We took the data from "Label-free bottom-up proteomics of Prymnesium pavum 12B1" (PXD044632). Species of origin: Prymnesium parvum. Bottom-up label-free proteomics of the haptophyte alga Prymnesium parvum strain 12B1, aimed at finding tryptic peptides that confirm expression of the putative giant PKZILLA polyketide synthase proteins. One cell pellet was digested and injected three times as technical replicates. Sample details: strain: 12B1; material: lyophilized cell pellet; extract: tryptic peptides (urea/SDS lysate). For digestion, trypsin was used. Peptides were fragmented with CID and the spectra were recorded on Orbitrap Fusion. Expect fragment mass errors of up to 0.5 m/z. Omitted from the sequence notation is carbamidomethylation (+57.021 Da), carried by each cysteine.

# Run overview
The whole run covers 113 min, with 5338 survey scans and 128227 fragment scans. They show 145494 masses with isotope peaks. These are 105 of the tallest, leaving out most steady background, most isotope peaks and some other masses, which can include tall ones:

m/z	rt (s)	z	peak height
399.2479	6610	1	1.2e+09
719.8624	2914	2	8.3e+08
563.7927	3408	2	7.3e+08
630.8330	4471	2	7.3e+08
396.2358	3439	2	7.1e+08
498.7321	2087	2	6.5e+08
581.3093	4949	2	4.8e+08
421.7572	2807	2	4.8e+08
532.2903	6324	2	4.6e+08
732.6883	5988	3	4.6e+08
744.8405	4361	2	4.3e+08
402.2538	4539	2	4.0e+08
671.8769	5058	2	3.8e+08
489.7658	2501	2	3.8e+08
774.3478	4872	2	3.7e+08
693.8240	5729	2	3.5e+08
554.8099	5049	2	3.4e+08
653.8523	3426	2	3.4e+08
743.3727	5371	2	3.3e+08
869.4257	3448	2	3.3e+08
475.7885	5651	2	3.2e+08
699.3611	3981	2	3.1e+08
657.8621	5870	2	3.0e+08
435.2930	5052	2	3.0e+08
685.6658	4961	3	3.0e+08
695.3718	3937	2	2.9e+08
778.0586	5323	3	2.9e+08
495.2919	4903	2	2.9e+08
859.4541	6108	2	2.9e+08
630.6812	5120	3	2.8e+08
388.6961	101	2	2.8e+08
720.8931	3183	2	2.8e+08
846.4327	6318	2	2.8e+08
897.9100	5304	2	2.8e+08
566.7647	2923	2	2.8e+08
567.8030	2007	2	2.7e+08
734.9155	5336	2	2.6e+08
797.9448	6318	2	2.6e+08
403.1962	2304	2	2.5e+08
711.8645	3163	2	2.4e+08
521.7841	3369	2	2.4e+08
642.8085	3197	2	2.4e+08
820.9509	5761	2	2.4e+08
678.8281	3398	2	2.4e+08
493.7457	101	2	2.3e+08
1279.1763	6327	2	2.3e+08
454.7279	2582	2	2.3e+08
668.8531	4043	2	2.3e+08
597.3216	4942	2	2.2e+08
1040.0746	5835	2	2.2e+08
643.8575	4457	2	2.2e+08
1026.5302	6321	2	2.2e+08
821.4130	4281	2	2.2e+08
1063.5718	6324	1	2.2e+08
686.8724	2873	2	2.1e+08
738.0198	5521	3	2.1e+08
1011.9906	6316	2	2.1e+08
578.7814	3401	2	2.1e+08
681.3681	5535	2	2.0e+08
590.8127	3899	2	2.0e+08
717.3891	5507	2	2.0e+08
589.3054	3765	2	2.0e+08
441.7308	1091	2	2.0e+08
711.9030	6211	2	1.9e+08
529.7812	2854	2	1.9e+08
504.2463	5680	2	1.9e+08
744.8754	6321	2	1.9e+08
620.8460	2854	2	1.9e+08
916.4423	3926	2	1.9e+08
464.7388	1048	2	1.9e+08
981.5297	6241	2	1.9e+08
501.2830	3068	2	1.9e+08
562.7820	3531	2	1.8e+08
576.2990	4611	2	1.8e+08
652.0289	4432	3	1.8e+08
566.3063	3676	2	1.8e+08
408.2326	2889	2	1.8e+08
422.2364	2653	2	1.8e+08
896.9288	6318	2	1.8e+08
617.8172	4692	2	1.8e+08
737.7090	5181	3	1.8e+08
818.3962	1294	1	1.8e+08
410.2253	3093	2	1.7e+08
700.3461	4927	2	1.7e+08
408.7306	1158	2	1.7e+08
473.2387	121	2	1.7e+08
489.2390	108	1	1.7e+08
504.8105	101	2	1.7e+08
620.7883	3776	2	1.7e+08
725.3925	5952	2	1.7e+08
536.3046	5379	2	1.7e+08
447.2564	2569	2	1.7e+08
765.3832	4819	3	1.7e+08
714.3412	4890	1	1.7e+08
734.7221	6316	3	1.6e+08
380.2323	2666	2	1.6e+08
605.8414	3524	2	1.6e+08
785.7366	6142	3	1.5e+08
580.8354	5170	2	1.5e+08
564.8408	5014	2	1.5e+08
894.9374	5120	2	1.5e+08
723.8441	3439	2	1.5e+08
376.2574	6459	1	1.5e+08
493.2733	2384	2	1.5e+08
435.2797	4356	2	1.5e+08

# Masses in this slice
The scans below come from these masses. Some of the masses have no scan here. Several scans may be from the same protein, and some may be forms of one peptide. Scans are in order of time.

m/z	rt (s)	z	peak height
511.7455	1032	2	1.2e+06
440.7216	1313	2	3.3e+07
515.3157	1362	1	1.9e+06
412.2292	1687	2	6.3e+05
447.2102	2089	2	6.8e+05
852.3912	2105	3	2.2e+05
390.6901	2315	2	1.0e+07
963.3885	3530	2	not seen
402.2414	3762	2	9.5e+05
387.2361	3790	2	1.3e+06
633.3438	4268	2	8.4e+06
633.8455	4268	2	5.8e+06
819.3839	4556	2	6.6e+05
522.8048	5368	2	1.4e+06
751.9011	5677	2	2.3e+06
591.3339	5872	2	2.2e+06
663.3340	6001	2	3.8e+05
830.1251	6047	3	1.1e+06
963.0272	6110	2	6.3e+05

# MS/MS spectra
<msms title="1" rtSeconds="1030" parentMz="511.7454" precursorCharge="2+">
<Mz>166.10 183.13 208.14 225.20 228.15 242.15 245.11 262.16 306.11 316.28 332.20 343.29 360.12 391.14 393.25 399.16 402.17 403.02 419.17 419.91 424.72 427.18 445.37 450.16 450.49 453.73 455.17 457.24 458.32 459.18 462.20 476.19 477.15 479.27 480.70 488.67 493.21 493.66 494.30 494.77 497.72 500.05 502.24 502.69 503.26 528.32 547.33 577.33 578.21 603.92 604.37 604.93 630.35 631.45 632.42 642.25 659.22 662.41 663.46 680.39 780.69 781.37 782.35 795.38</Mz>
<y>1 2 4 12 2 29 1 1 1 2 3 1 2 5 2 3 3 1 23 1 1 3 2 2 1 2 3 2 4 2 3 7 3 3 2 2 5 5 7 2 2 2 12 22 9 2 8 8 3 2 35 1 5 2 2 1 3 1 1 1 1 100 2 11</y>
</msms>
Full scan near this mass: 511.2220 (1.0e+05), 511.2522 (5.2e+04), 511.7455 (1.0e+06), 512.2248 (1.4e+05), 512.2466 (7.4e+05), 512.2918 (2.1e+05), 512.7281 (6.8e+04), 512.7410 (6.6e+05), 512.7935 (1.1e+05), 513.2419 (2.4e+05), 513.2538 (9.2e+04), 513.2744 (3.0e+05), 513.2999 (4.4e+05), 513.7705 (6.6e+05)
Annotated peaks: y4+ at 450.16 | y7+ +DDD at 795.38 | b4+ at 458.32 | b6+ +DG at 630.35 | y5-H2O+ at 547.33 | p-H2O++ at 502.69 | b6+ iso1 at 631.45
Peptide matches:
1. VKDDDGFAR - 99%
From: C2 domain-containing protein (AB1Y20_005025, A0AB34J307)

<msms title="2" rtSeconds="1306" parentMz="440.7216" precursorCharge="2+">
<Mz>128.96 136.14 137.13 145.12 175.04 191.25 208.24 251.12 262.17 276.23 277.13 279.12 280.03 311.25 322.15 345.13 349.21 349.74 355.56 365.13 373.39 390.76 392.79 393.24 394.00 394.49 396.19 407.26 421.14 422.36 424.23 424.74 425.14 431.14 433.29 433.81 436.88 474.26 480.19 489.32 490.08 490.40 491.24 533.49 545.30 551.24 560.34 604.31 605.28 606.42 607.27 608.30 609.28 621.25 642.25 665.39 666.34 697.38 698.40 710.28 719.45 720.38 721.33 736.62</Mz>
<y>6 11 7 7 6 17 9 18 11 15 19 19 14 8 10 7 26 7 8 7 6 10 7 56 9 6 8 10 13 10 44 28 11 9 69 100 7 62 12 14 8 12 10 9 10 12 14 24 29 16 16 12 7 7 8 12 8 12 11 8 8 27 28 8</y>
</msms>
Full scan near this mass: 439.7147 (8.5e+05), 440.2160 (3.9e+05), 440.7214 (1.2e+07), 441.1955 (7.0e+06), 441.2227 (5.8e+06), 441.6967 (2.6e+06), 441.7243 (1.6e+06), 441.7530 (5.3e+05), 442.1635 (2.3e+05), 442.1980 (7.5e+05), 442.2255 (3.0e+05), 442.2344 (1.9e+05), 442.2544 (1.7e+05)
Annotated peaks: no ion series assigned
Peptide matches: no confident match

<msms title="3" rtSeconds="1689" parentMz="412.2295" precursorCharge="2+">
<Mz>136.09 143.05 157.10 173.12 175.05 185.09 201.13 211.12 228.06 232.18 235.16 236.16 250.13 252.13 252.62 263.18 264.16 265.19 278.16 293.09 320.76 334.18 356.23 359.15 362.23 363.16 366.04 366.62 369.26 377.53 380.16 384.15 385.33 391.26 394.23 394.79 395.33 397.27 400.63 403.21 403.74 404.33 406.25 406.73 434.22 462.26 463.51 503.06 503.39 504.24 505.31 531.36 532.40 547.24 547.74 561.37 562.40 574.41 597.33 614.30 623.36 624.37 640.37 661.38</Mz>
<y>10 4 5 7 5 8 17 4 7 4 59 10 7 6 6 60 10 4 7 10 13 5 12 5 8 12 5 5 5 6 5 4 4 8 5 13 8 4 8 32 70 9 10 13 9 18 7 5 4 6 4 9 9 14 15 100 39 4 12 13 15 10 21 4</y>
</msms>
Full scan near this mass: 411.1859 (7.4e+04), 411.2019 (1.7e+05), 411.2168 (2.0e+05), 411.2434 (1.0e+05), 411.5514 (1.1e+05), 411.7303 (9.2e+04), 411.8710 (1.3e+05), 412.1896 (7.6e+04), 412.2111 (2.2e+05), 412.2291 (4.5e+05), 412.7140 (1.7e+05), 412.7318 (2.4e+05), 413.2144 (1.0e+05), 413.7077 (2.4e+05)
Annotated peaks: y3+ +TDK at 363.16 | y4+ +V at 462.26 | y5+ +V at 561.37 | b2+ +YV at 263.18 | b3+ +V at 362.23 | a2+ at 235.16 | a3+ at 334.18 | p-H2O++ at 403.21
Peptide matches:
1. YVVVTDK - 90%
From: C2 domain-containing protein (AB1Y20_005025, A0AB34J307)

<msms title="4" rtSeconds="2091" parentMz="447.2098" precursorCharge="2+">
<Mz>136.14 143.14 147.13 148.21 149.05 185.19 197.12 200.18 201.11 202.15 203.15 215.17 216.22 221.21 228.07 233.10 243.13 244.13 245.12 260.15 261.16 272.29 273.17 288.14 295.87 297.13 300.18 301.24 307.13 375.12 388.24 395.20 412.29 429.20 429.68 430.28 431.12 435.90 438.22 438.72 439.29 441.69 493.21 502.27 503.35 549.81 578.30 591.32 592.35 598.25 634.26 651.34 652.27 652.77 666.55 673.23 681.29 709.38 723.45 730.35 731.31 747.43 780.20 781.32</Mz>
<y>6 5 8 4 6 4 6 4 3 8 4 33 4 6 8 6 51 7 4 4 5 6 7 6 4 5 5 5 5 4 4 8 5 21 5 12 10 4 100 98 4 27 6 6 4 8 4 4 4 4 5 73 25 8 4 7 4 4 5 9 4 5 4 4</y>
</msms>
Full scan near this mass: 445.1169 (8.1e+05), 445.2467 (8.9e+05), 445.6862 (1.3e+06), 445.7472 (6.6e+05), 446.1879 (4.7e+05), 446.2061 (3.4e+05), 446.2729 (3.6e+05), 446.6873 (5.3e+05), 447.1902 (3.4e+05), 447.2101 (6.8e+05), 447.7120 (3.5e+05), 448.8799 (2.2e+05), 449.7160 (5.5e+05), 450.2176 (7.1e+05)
Annotated peaks: y1+ +K at 147.13 | y2+ +C at 307.13 | y3+ +W at 493.21 | y5+ +GT at 651.34 | b2+ +LE at 243.13 | b3+ +G at 300.18 | b6+ +TWC at 747.43 | y5-NH3+ at 634.26 | a2+ at 215.17 | a3+ at 272.29 | p-H2O++ at 438.22 | y5+ iso1 at 652.27
Peptide matches:
1. LEGTWCK - 80%
From: Serine racemase (AB1Y20_002161, A0AB34J9U8), if the peptide is right

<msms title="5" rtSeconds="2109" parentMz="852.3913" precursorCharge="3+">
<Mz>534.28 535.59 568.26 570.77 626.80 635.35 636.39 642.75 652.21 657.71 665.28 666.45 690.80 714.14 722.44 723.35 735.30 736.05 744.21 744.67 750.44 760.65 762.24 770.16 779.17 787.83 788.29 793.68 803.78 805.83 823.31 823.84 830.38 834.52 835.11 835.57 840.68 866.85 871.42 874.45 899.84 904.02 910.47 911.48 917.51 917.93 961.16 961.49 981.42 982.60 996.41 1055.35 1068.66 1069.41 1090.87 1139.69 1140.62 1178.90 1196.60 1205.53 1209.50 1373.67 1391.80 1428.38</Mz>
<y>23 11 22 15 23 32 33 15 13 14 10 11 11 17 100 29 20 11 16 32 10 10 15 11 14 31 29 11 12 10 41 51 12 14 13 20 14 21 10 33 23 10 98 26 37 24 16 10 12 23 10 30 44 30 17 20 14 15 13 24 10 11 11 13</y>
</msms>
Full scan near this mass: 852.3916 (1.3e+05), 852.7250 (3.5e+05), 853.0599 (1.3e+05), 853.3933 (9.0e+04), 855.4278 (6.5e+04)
Annotated peaks: y6+ at 534.28 | y7+ +T at 635.35 | y8+ +S at 722.44 | y10+ +ST at 910.47 | y11+ +A at 981.42 | y12+ +S at 1068.66 | y13+ +A at 1139.69 | b13++ at 665.28 | b15++ +SA at 744.67 | b16++ +S at 787.83 | b17++ +A at 823.84 | b18++ +S at 866.85 | b19++ +T at 917.51 | b20++ +S at 961.16 | b22++ +TS at 1055.35 | b23++ +A at 1090.87 | b9-NH3+ at 996.41 | y8+ iso1 at 723.35 | y10+ iso1 at 911.48 | y13+ iso1 at 1140.62
Peptide matches:
1. LRDGEEEPSASSASASASTSTSASAAK - 99%
From: Splicing factor YJU2 (AB1Y20_002692, A0AB34JBC4)

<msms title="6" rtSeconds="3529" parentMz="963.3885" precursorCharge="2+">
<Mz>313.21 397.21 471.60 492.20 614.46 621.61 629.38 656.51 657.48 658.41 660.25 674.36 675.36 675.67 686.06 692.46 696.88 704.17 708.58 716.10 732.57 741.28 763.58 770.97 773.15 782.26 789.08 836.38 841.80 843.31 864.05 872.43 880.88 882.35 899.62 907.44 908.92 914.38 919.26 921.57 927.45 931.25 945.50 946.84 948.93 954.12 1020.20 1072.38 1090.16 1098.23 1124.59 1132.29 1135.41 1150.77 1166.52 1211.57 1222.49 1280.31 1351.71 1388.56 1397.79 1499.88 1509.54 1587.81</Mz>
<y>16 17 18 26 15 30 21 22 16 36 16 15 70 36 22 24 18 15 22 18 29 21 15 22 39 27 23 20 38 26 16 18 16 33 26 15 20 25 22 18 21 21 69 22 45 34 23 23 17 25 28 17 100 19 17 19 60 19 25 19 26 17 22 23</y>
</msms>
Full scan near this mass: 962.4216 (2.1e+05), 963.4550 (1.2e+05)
Annotated peaks: y4+ at 492.20 | y7+ +QSE at 836.38 | y10+ +PAM at 1135.41 | y11+ +S at 1222.49 | y12+ +E at 1351.71 | y15++ +SDE at 841.80 | b6+ at 704.17 | b3-H2O+ at 313.21 | b6-H2O+ at 686.06 | b7-H2O+ at 773.15 | b10-H2O+ at 1072.38 | p-H2O++ at 954.12
Peptide matches:
1. GWSDEESPAMQSESTER - 99%
From: Uncharacterized protein (AB1Y20_010170, A0AB34K618)

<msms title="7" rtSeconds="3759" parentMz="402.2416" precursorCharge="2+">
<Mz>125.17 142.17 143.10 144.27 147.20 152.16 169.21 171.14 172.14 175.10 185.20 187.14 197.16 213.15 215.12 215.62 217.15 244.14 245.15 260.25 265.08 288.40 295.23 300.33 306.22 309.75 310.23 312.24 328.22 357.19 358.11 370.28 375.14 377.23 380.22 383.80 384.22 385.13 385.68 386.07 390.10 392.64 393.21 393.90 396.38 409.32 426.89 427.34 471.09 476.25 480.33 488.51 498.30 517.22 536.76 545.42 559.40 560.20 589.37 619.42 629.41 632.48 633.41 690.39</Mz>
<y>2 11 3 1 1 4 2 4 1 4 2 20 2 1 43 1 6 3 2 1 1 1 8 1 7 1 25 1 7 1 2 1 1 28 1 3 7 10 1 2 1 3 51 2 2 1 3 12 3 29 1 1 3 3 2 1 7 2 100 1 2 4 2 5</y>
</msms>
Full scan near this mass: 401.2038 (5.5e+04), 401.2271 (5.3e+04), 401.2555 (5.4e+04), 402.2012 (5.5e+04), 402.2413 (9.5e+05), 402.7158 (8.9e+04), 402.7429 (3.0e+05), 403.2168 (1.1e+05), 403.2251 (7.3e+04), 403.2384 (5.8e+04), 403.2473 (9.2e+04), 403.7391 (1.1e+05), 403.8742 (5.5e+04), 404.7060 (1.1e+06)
Annotated peaks: y1+ +R at 175.10 | y2+ +M at 306.22 | y3+ +A at 377.23 | y4+ +V at 476.25 | y5+ +L at 589.37 | y5++ at 295.23 | y6+ +T at 690.39 | b2+ +LT at 215.12 | b3+ +L at 328.22 | b4+ +V at 427.34 | b5+ +A at 498.30 | b2-H2O+ at 197.16 | b3-H2O+ at 310.23 | a2+ at 187.14 | p-H2O++ at 393.21
Peptide matches:
1. LTLVAMR - 99%
From: Phospholipid/glycerol acyltransferase domain-containing protein (AB1Y20_007355, A0AB34IXA8)

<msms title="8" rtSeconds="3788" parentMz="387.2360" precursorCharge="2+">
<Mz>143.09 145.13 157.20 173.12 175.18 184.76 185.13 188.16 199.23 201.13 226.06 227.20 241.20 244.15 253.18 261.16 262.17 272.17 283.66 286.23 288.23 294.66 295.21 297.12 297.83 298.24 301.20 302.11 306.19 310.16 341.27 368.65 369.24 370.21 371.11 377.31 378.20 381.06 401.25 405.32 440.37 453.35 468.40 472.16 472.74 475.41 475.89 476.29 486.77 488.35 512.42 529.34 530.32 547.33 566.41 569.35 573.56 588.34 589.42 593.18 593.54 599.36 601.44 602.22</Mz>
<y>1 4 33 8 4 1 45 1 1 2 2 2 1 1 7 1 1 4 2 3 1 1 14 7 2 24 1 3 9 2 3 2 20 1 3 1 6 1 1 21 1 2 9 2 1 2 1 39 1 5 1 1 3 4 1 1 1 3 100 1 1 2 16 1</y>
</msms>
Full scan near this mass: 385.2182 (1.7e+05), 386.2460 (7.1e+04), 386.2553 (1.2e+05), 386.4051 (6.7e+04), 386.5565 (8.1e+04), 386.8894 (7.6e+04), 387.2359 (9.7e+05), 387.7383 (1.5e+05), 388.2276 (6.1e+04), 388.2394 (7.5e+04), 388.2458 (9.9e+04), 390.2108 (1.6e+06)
Annotated peaks: y1+ +R at 175.18 | y2+ +M at 306.19 | y3+ +V at 405.32 | y4+ +A at 476.29 | y5+ +L at 589.42 | y5++ at 295.21 | b2+ +AL at 185.13 | b3+ +L at 298.24 | b4+ +A at 369.24 | b5+ +V at 468.40 | b6+ +M at 599.36 | a2+ at 157.20 | a4+ at 341.27 | b4+ iso1 at 370.21
Peptide matches:
1. ALLAVMR - 95%
From: Uncharacterized protein (AB1Y20_010170, A0AB34K618)

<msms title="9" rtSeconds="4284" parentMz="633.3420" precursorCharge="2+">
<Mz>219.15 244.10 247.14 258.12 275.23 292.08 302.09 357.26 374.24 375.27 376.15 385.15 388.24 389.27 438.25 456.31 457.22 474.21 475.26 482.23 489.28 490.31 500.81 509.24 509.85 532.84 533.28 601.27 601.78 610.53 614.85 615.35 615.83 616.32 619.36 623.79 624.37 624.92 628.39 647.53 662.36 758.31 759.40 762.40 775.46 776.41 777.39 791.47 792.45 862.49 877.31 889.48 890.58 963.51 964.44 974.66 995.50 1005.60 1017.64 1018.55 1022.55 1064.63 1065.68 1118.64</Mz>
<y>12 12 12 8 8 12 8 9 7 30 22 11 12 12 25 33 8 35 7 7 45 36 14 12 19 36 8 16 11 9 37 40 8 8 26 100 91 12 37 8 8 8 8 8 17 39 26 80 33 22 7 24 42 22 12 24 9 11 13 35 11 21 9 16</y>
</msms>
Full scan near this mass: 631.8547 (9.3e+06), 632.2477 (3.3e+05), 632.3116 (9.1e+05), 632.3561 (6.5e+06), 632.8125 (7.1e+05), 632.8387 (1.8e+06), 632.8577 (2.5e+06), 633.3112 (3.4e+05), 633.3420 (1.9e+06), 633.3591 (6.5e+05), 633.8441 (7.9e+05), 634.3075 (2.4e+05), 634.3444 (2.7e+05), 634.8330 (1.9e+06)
Annotated peaks: y3+ +DIK at 375.27 | y6+ +PGV at 628.39 | y7+ +Y at 791.47 | y8+ +A at 862.49 | y9+ +T at 963.51 | y9++ at 482.23 | y10+ +T at 1064.63 | y10++ at 532.84 | b3+ +SLT at 302.09 | b9+ at 890.58 | b10+ +D at 1005.60 | b11+ +I at 1118.64 | y3-H2O+ at 357.26 | b4-H2O+ at 385.15 | b5-H2O+ at 456.31 | b6-H2O+ at 619.36 | b5+ or y4+ at 474.21 | p-H2O++ at 623.79 | b5-H2O+ iso1 at 457.22 | y7+ iso1 at 792.45 | y9+ iso1 at 964.44 | y10+ iso1 at 1065.68
Peptide matches:
1. SLTTAYPGVDIK with an M+1 precursor - 99%
From: Serine racemase (AB1Y20_002161, A0AB34J9U8)

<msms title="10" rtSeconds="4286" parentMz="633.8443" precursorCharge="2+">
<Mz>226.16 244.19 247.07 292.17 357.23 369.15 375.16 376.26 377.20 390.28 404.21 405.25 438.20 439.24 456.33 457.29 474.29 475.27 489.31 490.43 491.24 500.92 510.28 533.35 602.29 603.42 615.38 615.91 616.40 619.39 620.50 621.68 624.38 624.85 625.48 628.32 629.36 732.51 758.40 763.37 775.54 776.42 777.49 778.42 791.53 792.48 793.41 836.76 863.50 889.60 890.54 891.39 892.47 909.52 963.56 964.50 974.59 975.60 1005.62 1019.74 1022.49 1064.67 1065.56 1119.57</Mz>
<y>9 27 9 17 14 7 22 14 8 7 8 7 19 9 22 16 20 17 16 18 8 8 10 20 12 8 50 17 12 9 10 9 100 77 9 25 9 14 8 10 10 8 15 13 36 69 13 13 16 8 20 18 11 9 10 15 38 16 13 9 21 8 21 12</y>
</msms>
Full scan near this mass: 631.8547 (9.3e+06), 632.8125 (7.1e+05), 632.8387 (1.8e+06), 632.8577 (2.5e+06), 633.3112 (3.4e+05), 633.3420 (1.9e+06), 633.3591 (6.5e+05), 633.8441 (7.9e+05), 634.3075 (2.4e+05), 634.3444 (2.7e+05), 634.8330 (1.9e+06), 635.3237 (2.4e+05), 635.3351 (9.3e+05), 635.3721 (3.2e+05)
Annotated peaks: y3+ +DIK at 375.16 | y6+ +PGV at 628.32 | y7+ +Y at 791.53 | y9+ +TA at 963.56 | y10+ +T at 1064.67 | b9+ at 890.54 | b10+ +D at 1005.62 | y3-H2O+ at 357.23 | b6-H2O+ at 619.39 | b5-H2O+ or y4-H2O+ at 456.33 | b5+ or y4+ at 474.29 | y6+ iso1 at 629.36
Peptide matches:
1. SLTTAYPGVDIK with an M+2 precursor - 80%
From: Serine racemase (AB1Y20_002161, A0AB34J9U8), if the peptide is right

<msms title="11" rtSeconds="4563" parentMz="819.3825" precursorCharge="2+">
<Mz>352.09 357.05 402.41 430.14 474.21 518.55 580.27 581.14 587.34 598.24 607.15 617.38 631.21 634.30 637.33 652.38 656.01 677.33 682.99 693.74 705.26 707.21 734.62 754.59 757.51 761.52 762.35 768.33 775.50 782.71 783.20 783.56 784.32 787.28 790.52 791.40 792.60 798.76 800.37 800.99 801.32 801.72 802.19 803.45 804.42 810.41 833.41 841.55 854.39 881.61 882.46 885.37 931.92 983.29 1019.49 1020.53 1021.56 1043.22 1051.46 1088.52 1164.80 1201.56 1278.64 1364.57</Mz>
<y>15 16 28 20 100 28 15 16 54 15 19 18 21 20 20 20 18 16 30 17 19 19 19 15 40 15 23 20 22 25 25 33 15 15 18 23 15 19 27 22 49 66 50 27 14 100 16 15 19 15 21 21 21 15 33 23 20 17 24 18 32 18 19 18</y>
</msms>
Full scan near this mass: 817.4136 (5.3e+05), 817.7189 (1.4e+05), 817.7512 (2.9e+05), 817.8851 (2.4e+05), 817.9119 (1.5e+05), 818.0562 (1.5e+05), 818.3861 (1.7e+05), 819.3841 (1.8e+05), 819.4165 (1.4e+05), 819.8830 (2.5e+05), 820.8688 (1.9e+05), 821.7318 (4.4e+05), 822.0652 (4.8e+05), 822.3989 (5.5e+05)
Annotated peaks: y5+ at 474.21 | y6+ +I at 587.34 | y8+ +GL at 757.51 | y9+ +Q at 885.37 | y12+ +SND at 1201.56 | y13+ +Y at 1364.57 | y13++ at 682.99 | b9+ at 1051.46 | b12+ +IGG at 1278.64 | p-H2O++ at 810.41
Peptide matches:
1. WSYSNDQGLIGGANR - 99%
From: C2 domain-containing protein (AB1Y20_005025, A0AB34J307)

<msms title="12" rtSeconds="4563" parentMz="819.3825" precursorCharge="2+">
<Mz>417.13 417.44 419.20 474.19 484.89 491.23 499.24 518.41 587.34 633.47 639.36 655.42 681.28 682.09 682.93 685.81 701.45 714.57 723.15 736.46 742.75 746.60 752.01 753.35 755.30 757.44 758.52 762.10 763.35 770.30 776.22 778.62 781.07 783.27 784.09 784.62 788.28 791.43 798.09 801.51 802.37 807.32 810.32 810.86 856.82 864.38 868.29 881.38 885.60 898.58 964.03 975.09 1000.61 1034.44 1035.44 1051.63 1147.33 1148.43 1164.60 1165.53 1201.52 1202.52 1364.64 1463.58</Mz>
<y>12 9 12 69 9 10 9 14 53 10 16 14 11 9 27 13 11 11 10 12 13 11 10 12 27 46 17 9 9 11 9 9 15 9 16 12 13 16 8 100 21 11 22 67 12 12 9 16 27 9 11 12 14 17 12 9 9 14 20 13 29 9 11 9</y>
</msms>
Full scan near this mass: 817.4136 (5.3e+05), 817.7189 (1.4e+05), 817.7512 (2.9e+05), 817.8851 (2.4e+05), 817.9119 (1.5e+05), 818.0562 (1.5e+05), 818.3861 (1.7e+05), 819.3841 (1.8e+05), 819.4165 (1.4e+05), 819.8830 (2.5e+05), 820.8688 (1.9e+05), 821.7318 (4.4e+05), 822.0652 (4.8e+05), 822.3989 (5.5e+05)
Same precursor as scan 11 and at about the same time. Shared peaks include scan 11's b9+, y5+, y6+, y8+, y9+, y12+, y13+ and y13++.
Annotated peaks: y4+ at 417.13 | y5+ +G at 474.19 | y6+ +I at 587.34 | y8+ +GL at 757.44 | y9+ +Q at 885.60 | y10+ +D at 1000.61 | y12+ +SN at 1201.52 | y13+ +Y at 1364.64 | y13++ at 682.93 | b6+ at 753.35 | b7+ +Q at 881.38 | b9+ +GL at 1051.63 | b10+ +I at 1164.60 | b14+ at 1463.58 | b3-H2O+ at 419.20 | b7-NH3+ at 864.38 | b9-NH3+ at 1034.44 | p-H2O++ at 810.86 | y8+ iso1 at 758.52 | b9-NH3+ iso1 at 1035.44 | b10+ iso1 at 1165.53 | y12+ iso1 at 1202.52
Peptide matches:
1. WSYSNDQGLIGGANR - 99%
From: C2 domain-containing protein (AB1Y20_005025, A0AB34J307)

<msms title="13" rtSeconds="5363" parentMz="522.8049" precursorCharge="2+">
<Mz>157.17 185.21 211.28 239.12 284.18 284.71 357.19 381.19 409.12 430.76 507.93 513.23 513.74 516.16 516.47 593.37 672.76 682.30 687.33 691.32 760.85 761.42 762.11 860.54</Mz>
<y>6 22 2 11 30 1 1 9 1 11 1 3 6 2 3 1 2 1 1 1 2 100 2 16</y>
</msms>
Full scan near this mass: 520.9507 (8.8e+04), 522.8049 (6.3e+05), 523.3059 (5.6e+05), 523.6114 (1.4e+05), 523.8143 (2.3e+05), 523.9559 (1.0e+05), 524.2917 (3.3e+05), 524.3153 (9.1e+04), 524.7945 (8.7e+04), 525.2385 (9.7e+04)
Annotated peaks: y7+ at 761.42 | y8+ +V at 860.54 | y8++ at 430.76 | b2+ +AL at 185.21 | b3+ +V at 284.18 | b4+ +P at 381.19 | a2+ at 157.17 | p-H2O++ at 513.74
Peptide matches:
1. ALVPAALFDK - 99%
From: DUF985 domain-containing protein (AB1Y20_017608, A0AB34JN49)

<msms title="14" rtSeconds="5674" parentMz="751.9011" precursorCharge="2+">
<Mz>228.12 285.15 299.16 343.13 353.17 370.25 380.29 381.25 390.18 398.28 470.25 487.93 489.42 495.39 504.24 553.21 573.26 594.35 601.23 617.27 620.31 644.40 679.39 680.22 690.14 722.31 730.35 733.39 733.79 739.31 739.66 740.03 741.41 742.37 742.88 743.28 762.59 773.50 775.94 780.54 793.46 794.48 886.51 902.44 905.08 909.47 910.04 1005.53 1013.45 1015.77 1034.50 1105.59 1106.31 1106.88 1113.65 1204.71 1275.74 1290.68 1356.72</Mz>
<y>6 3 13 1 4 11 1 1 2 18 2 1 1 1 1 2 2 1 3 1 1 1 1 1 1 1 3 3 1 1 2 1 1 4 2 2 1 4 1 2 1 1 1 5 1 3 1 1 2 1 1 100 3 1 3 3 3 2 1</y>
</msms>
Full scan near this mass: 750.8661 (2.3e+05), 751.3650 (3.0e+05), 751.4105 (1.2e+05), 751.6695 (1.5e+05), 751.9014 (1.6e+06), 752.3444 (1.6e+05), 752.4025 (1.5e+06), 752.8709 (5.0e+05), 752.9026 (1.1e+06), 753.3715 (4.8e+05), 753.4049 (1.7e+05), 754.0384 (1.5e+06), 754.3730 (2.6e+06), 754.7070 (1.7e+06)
Annotated peaks: y3+ +NEK at 390.18 | y7+ at 909.47 | y9+ +PV at 1105.59 | y10+ +V at 1204.71 | y11+ +A at 1275.74 | b2+ +LN at 228.12 | b3+ +A at 299.16 | b4+ +V at 398.28 | b10+ at 1113.65 | a4+ at 370.25 | p-H2O++ at 742.88
Peptide matches:
1. LNAVPVFCIVNEK - 99%
From: Uncharacterized protein (AB1Y20_010170, A0AB34K618)

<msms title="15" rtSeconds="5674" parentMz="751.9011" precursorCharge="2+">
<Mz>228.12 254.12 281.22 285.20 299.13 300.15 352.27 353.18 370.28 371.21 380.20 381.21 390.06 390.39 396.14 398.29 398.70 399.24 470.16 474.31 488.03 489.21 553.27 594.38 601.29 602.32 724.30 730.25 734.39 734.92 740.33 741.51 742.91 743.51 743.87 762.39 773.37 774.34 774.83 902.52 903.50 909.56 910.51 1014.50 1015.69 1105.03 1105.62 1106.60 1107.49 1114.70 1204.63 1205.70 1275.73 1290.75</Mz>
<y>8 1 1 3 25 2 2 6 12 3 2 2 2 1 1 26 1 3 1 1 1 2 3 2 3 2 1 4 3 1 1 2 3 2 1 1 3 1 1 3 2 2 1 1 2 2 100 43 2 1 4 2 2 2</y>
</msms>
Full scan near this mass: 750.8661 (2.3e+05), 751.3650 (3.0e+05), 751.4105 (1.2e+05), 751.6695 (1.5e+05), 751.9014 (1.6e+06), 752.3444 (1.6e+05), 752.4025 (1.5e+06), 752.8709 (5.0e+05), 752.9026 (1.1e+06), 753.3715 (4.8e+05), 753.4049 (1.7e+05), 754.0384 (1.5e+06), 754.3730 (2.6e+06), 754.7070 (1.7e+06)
The same precursor as scan 14 and at about the same time. The peaks in common include scan 14's b2+, b3+, b4+, y7+, y9+, y10+ and y11+.
Annotated peaks: y4+ at 489.21 | y5+ +I at 602.32 | y7+ +FC at 909.56 | y9+ +PV at 1105.62 | y9++ at 553.27 | y10+ +V at 1204.63 | y11+ +A at 1275.73 | b2+ +LN at 228.12 | b3+ +A at 299.13 | b4+ +V at 398.29 | b6+ +PV at 594.38 | b9+ +FCI at 1014.50 | b4-H2O+ at 380.20 | a4+ at 370.28 | p-H2O++ at 742.91 | y7+ iso1 at 910.51 | y9+ iso1 at 1106.60 | y10+ iso1 at 1205.70
Peptide matches:
1. LNAVPVFCIVNEK - 99%
From: Uncharacterized protein (AB1Y20_010170, A0AB34K618)

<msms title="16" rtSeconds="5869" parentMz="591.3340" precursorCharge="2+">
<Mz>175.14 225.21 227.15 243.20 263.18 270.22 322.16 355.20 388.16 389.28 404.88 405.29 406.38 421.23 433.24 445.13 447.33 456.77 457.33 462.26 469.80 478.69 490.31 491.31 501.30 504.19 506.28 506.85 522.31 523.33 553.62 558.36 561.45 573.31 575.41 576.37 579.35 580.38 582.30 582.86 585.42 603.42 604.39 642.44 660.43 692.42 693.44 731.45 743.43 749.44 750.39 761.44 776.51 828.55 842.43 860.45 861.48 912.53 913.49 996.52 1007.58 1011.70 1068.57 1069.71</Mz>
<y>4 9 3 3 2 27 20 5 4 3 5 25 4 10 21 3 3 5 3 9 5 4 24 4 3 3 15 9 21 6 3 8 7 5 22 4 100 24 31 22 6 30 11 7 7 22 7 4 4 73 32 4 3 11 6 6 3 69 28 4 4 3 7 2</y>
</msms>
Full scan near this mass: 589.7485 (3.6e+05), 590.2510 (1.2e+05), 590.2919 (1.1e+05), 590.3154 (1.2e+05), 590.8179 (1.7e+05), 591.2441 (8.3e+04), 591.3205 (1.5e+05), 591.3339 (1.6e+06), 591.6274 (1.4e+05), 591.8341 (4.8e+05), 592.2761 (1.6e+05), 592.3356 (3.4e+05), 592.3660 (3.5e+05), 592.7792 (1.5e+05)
Annotated peaks: y1+ +R at 175.14 | y2+ +F at 322.16 | y3+ +V at 421.23 | y4+ +T at 522.31 | y5+ +G at 579.35 | y6+ +L at 692.42 | y7+ +G at 749.44 | y8+ +Y at 912.53 | y8++ at 456.77 | y9+ +V at 1011.70 | y9++ at 506.28 | y10+ +G at 1068.57 | b3+ +LGV at 270.22 | b4+ +Y at 433.24 | b5+ +G at 490.31 | b6+ +L at 603.42 | b7+ +G at 660.43 | b8+ +T at 761.44 | b9+ +V at 860.45 | b10+ +F at 1007.58 | y7-H2O+ at 731.45 | b6-H2O+ at 585.42 | b7-H2O+ at 642.44 | b8-H2O+ at 743.43 | b9-H2O+ at 842.43 | a4+ at 405.29 | a5+ at 462.26 | a6+ at 575.41 | p-H2O++ at 582.30 | b5+ iso1 at 491.31 | y4+ iso1 at 523.33 | y5+ iso1 at 580.38 | b6+ iso1 at 604.39 | y6+ iso1 at 693.44 | y7+ iso1 at 750.39 | b9+ iso1 at 861.48 | y8+ iso1 at 913.49 | y10+ iso1 at 1069.71
Peptide matches:
1. LGVYGLGTVFR - 99%
From: Uncharacterized protein (AB1Y20_010170, A0AB34K618)

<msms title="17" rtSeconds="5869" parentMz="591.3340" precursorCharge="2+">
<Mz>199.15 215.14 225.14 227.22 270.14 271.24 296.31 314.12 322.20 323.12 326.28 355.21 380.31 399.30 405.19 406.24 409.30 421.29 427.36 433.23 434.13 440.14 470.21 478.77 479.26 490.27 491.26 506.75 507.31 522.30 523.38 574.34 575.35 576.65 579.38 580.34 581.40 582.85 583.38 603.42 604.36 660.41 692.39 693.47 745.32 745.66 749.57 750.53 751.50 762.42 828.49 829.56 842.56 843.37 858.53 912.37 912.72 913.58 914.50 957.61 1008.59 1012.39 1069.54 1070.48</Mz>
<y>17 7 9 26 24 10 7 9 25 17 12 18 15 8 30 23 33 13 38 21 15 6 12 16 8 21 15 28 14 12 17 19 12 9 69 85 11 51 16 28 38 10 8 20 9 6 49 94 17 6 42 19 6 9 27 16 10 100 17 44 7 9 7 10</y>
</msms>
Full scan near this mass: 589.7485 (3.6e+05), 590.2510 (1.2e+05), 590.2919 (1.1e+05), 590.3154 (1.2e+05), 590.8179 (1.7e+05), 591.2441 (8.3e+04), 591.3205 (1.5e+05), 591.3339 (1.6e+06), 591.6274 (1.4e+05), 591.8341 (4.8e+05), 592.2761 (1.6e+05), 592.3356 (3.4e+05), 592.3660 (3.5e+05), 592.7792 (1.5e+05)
The same precursor as scan 16 and at about the same time. The peaks in common include scan 16's b7+, y2+, y3+, y4+, y5+, y6+, y7+ and y8+.
Annotated peaks: y2+ +FR at 322.20 | y3+ +V at 421.29 | y4+ +T at 522.30 | y5+ +G at 579.38 | y6+ +L at 692.39 | y7+ +G at 749.57 | y8+ +Y at 912.37 | b3+ +LGV at 270.14 | b4+ +Y at 433.23 | b5+ +G at 490.27 | b6+ +L at 603.42 | b7+ +G at 660.41 | b9-H2O+ at 842.56
Peptide matches:
1. LGVYGLGTVFR - 99%
From: Uncharacterized protein (AB1Y20_010170, A0AB34K618)

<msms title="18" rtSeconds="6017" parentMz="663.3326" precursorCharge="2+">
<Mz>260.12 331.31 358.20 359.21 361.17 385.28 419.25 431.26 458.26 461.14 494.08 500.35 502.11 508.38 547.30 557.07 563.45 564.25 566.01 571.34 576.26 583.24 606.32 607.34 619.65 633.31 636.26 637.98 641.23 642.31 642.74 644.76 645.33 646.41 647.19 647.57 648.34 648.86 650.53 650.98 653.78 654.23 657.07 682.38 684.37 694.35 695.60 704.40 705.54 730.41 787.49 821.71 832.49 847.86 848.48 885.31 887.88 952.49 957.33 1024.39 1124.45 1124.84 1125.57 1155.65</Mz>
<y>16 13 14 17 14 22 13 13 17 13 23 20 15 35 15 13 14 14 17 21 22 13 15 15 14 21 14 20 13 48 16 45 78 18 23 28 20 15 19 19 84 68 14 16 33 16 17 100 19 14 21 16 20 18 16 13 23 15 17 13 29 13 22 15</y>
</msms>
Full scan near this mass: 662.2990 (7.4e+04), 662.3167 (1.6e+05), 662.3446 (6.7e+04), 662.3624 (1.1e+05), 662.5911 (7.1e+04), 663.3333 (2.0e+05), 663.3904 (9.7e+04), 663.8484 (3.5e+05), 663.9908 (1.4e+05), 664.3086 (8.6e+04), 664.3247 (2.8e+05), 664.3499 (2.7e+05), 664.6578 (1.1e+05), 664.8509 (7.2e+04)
Annotated peaks: no ion series assigned
Peptide matches: unknown

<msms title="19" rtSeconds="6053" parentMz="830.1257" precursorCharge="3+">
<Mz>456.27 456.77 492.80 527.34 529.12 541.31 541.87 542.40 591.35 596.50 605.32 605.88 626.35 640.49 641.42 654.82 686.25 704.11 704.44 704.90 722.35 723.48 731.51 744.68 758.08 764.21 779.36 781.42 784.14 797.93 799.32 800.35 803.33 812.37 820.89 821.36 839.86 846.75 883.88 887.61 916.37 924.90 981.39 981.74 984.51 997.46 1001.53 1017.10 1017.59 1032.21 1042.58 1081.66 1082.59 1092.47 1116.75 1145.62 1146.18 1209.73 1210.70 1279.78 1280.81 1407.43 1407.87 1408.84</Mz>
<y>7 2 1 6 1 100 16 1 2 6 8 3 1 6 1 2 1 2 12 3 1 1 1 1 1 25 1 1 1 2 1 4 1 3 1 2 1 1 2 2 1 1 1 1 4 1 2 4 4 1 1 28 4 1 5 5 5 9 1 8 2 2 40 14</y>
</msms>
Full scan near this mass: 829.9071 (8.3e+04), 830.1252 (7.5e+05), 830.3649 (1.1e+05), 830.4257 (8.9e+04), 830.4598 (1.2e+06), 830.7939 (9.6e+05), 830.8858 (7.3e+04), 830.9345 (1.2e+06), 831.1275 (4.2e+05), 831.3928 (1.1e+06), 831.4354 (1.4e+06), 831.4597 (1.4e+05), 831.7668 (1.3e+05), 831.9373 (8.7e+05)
Annotated peaks: y4+ at 456.27 | y5+ +A at 527.34 | y6+ +L at 640.49 | y7+ +C at 800.35 | y9+ +PS at 984.51 | y10+ +P at 1081.66 | y10++ at 541.31 | y11+ +Q at 1209.73 | y11++ at 605.32 | y16++ at 883.88 | y21++ at 1145.62 | y21+++ at 764.21 | b11+ at 1116.75 | b12+ +Y at 1279.78 | b13+ +Q at 1407.87 | b13++ at 704.90 | b19++ at 1017.10 | y11-H2O++ at 596.50 | y6+ iso1 at 641.42 | y10+ iso1 at 1082.59 | y11+ iso1 at 1210.70 | b12+ iso1 at 1280.81 | b13+ iso1 at 1408.84
Peptide matches:
1. VVPISIIGTHVYQPPSCLAPIAR - 99%
From: Phospholipid/glycerol acyltransferase domain-containing protein (AB1Y20_007355, A0AB34IXA8)

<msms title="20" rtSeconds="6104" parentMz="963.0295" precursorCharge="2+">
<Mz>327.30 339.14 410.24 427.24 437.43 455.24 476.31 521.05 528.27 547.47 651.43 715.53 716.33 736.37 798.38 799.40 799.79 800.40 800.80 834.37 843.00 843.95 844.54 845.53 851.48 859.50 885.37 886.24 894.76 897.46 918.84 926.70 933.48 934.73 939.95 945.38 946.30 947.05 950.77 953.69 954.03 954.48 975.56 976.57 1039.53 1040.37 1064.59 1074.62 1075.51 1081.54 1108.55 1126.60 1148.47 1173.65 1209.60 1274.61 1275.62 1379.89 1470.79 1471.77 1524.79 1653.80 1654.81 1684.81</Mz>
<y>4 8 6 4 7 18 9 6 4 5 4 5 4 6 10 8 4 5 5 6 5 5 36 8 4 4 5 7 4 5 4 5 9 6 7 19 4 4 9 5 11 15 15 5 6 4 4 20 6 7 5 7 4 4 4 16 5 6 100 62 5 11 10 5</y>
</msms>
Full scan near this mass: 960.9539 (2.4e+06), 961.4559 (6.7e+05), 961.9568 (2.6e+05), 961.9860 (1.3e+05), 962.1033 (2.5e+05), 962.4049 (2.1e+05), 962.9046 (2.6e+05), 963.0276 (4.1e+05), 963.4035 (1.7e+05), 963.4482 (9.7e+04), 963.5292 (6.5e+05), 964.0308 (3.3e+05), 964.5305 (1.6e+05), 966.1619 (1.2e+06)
Annotated peaks: y4+ at 476.31 | y5+ +A at 547.47 | y8+ +PTV at 844.54 | y9+ +M at 975.56 | y10+ +V at 1074.62 | y11+ +V at 1173.65 | y12+ +T at 1274.61 | y14+ +PV at 1470.79 | b4+ at 455.24 | b6+ +PV at 651.43 | b8+ +TV at 851.48 | b9+ +V at 950.77 | b10+ +M at 1081.54 | b3-NH3+ at 339.14 | b4-H2O+ at 437.43 | b8-NH3+ at 834.37 | b9-NH3+ at 933.48 | b10-NH3+ at 1064.59 | a4+ at 427.24 | p-H2O++ at 954.03 | y8+ iso1 at 845.53 | y9+ iso1 at 976.57 | y10+ iso1 at 1075.51 | y12+ iso1 at 1275.62 | y14+ iso1 at 1471.77
Peptide matches:
1. QLNVPVTVVMPTVAPMTK - 90%
From: Serine racemase (AB1Y20_002161, A0AB34J9U8)

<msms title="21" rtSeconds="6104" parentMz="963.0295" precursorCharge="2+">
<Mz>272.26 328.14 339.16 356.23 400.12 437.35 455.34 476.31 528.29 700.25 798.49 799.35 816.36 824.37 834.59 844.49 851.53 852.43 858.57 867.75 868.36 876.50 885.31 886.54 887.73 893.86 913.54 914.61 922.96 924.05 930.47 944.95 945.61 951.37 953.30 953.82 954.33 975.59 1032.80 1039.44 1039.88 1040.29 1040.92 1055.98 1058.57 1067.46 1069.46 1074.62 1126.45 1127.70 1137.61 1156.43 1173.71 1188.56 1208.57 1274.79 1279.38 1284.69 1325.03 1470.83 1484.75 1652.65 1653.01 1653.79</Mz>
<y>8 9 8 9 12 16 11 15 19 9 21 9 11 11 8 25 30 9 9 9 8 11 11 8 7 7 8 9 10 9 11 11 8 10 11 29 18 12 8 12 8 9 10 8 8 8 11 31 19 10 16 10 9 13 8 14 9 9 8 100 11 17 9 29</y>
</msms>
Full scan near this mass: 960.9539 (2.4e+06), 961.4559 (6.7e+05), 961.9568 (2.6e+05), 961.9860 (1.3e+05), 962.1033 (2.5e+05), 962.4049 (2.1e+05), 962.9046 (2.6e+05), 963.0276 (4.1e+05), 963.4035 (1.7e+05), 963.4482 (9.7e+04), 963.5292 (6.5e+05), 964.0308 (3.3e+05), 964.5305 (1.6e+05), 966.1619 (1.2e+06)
Same precursor as scan 20 and at about the same time. The peaks in common include scan 20's b8+, y4+, y8+, y9+, y10+, y11+, y12+ and y14+.
Annotated peaks: y4+ at 476.31 | y8+ at 844.49 | y9+ +M at 975.59 | y10+ +V at 1074.62 | y11+ +V at 1173.71 | y12+ +T at 1274.79 | y14+ +PV at 1470.83 | b3+ +QLN at 356.23 | b4+ +V at 455.34 | b8+ at 851.53 | b3-NH3+ at 339.16 | b4-H2O+ at 437.35 | b8-NH3+ at 834.59 | a3+ at 328.14 | p-H2O++ at 954.33 | b8+ iso1 at 852.43
Peptide matches:
1. QLNVPVTVVMPTVAPMTK - 99%
From: Serine racemase (AB1Y20_002161, A0AB34J9U8)

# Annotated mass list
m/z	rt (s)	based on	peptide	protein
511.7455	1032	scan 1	VKDDDGFAR	C2 domain-containing protein (A0AB34J307)
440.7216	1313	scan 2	not assigned	-
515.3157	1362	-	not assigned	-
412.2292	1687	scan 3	YVVVTDK	C2 domain-containing protein (A0AB34J307)
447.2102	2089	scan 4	LEGTWCK (uncertain)	Serine racemase (A0AB34J9U8), if the peptide is right
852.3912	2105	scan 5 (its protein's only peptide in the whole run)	LRDGEEEPSASSASASASTSTSASAAK	Splicing factor YJU2 (A0AB34JBC4) (rests on one peptide)
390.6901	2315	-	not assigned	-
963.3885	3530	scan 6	GWSDEESPAMQSESTER	Uncharacterized protein (A0AB34K618)
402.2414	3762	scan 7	LTLVAMR	Phospholipid/glycerol acyltransferase domain-containing protein (A0AB34IXA8)
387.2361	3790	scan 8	ALLAVMR	Uncharacterized protein (A0AB34K618)
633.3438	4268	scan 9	SLTTAYPGVDIK with an M+1 precursor	Serine racemase (A0AB34J9U8)
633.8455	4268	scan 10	SLTTAYPGVDIK with an M+2 precursor (uncertain)	Serine racemase (A0AB34J9U8), if the peptide is right
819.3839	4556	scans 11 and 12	WSYSNDQGLIGGANR	C2 domain-containing protein (A0AB34J307)
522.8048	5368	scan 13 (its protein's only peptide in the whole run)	ALVPAALFDK	DUF985 domain-containing protein (A0AB34JN49) (rests on one peptide)
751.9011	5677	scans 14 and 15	LNAVPVFCIVNEK	Uncharacterized protein (A0AB34K618)
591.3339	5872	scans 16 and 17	LGVYGLGTVFR	Uncharacterized protein (A0AB34K618)
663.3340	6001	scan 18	not assigned	-
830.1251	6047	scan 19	VVPISIIGTHVYQPPSCLAPIAR	Phospholipid/glycerol acyltransferase domain-containing protein (A0AB34IXA8)
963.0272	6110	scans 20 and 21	QLNVPVTVVMPTVAPMTK	Serine racemase (A0AB34J9U8)

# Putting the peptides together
- Scans 1, 3, 11 and 12: 3 peptides of C2 domain-containing protein (AB1Y20_005025, A0AB34J307). These scans cover residues 527-533, 632-640 and 1559-1573 of its 1873 residues.
- Scans 6, 8, 14, 15, 16 and 17: 4 peptides of Uncharacterized protein (AB1Y20_010170, A0AB34K618). These scans cover residues 58-70, 96-102, 112-122 and 126-142 of its 285 residues.
- Scans 7 and 19: 2 peptides of Phospholipid/glycerol acyltransferase domain-containing protein (AB1Y20_007355, A0AB34IXA8). These scans cover residues 200-206 and 330-352 of its 397 residues.
- Scans 9, 20 and 21: 2 peptides of Serine racemase (AB1Y20_002161, A0AB34J9U8). These scans cover residues 129-146 and 435-446 of its 457 residues. Scans 4 and 10 may belong here too.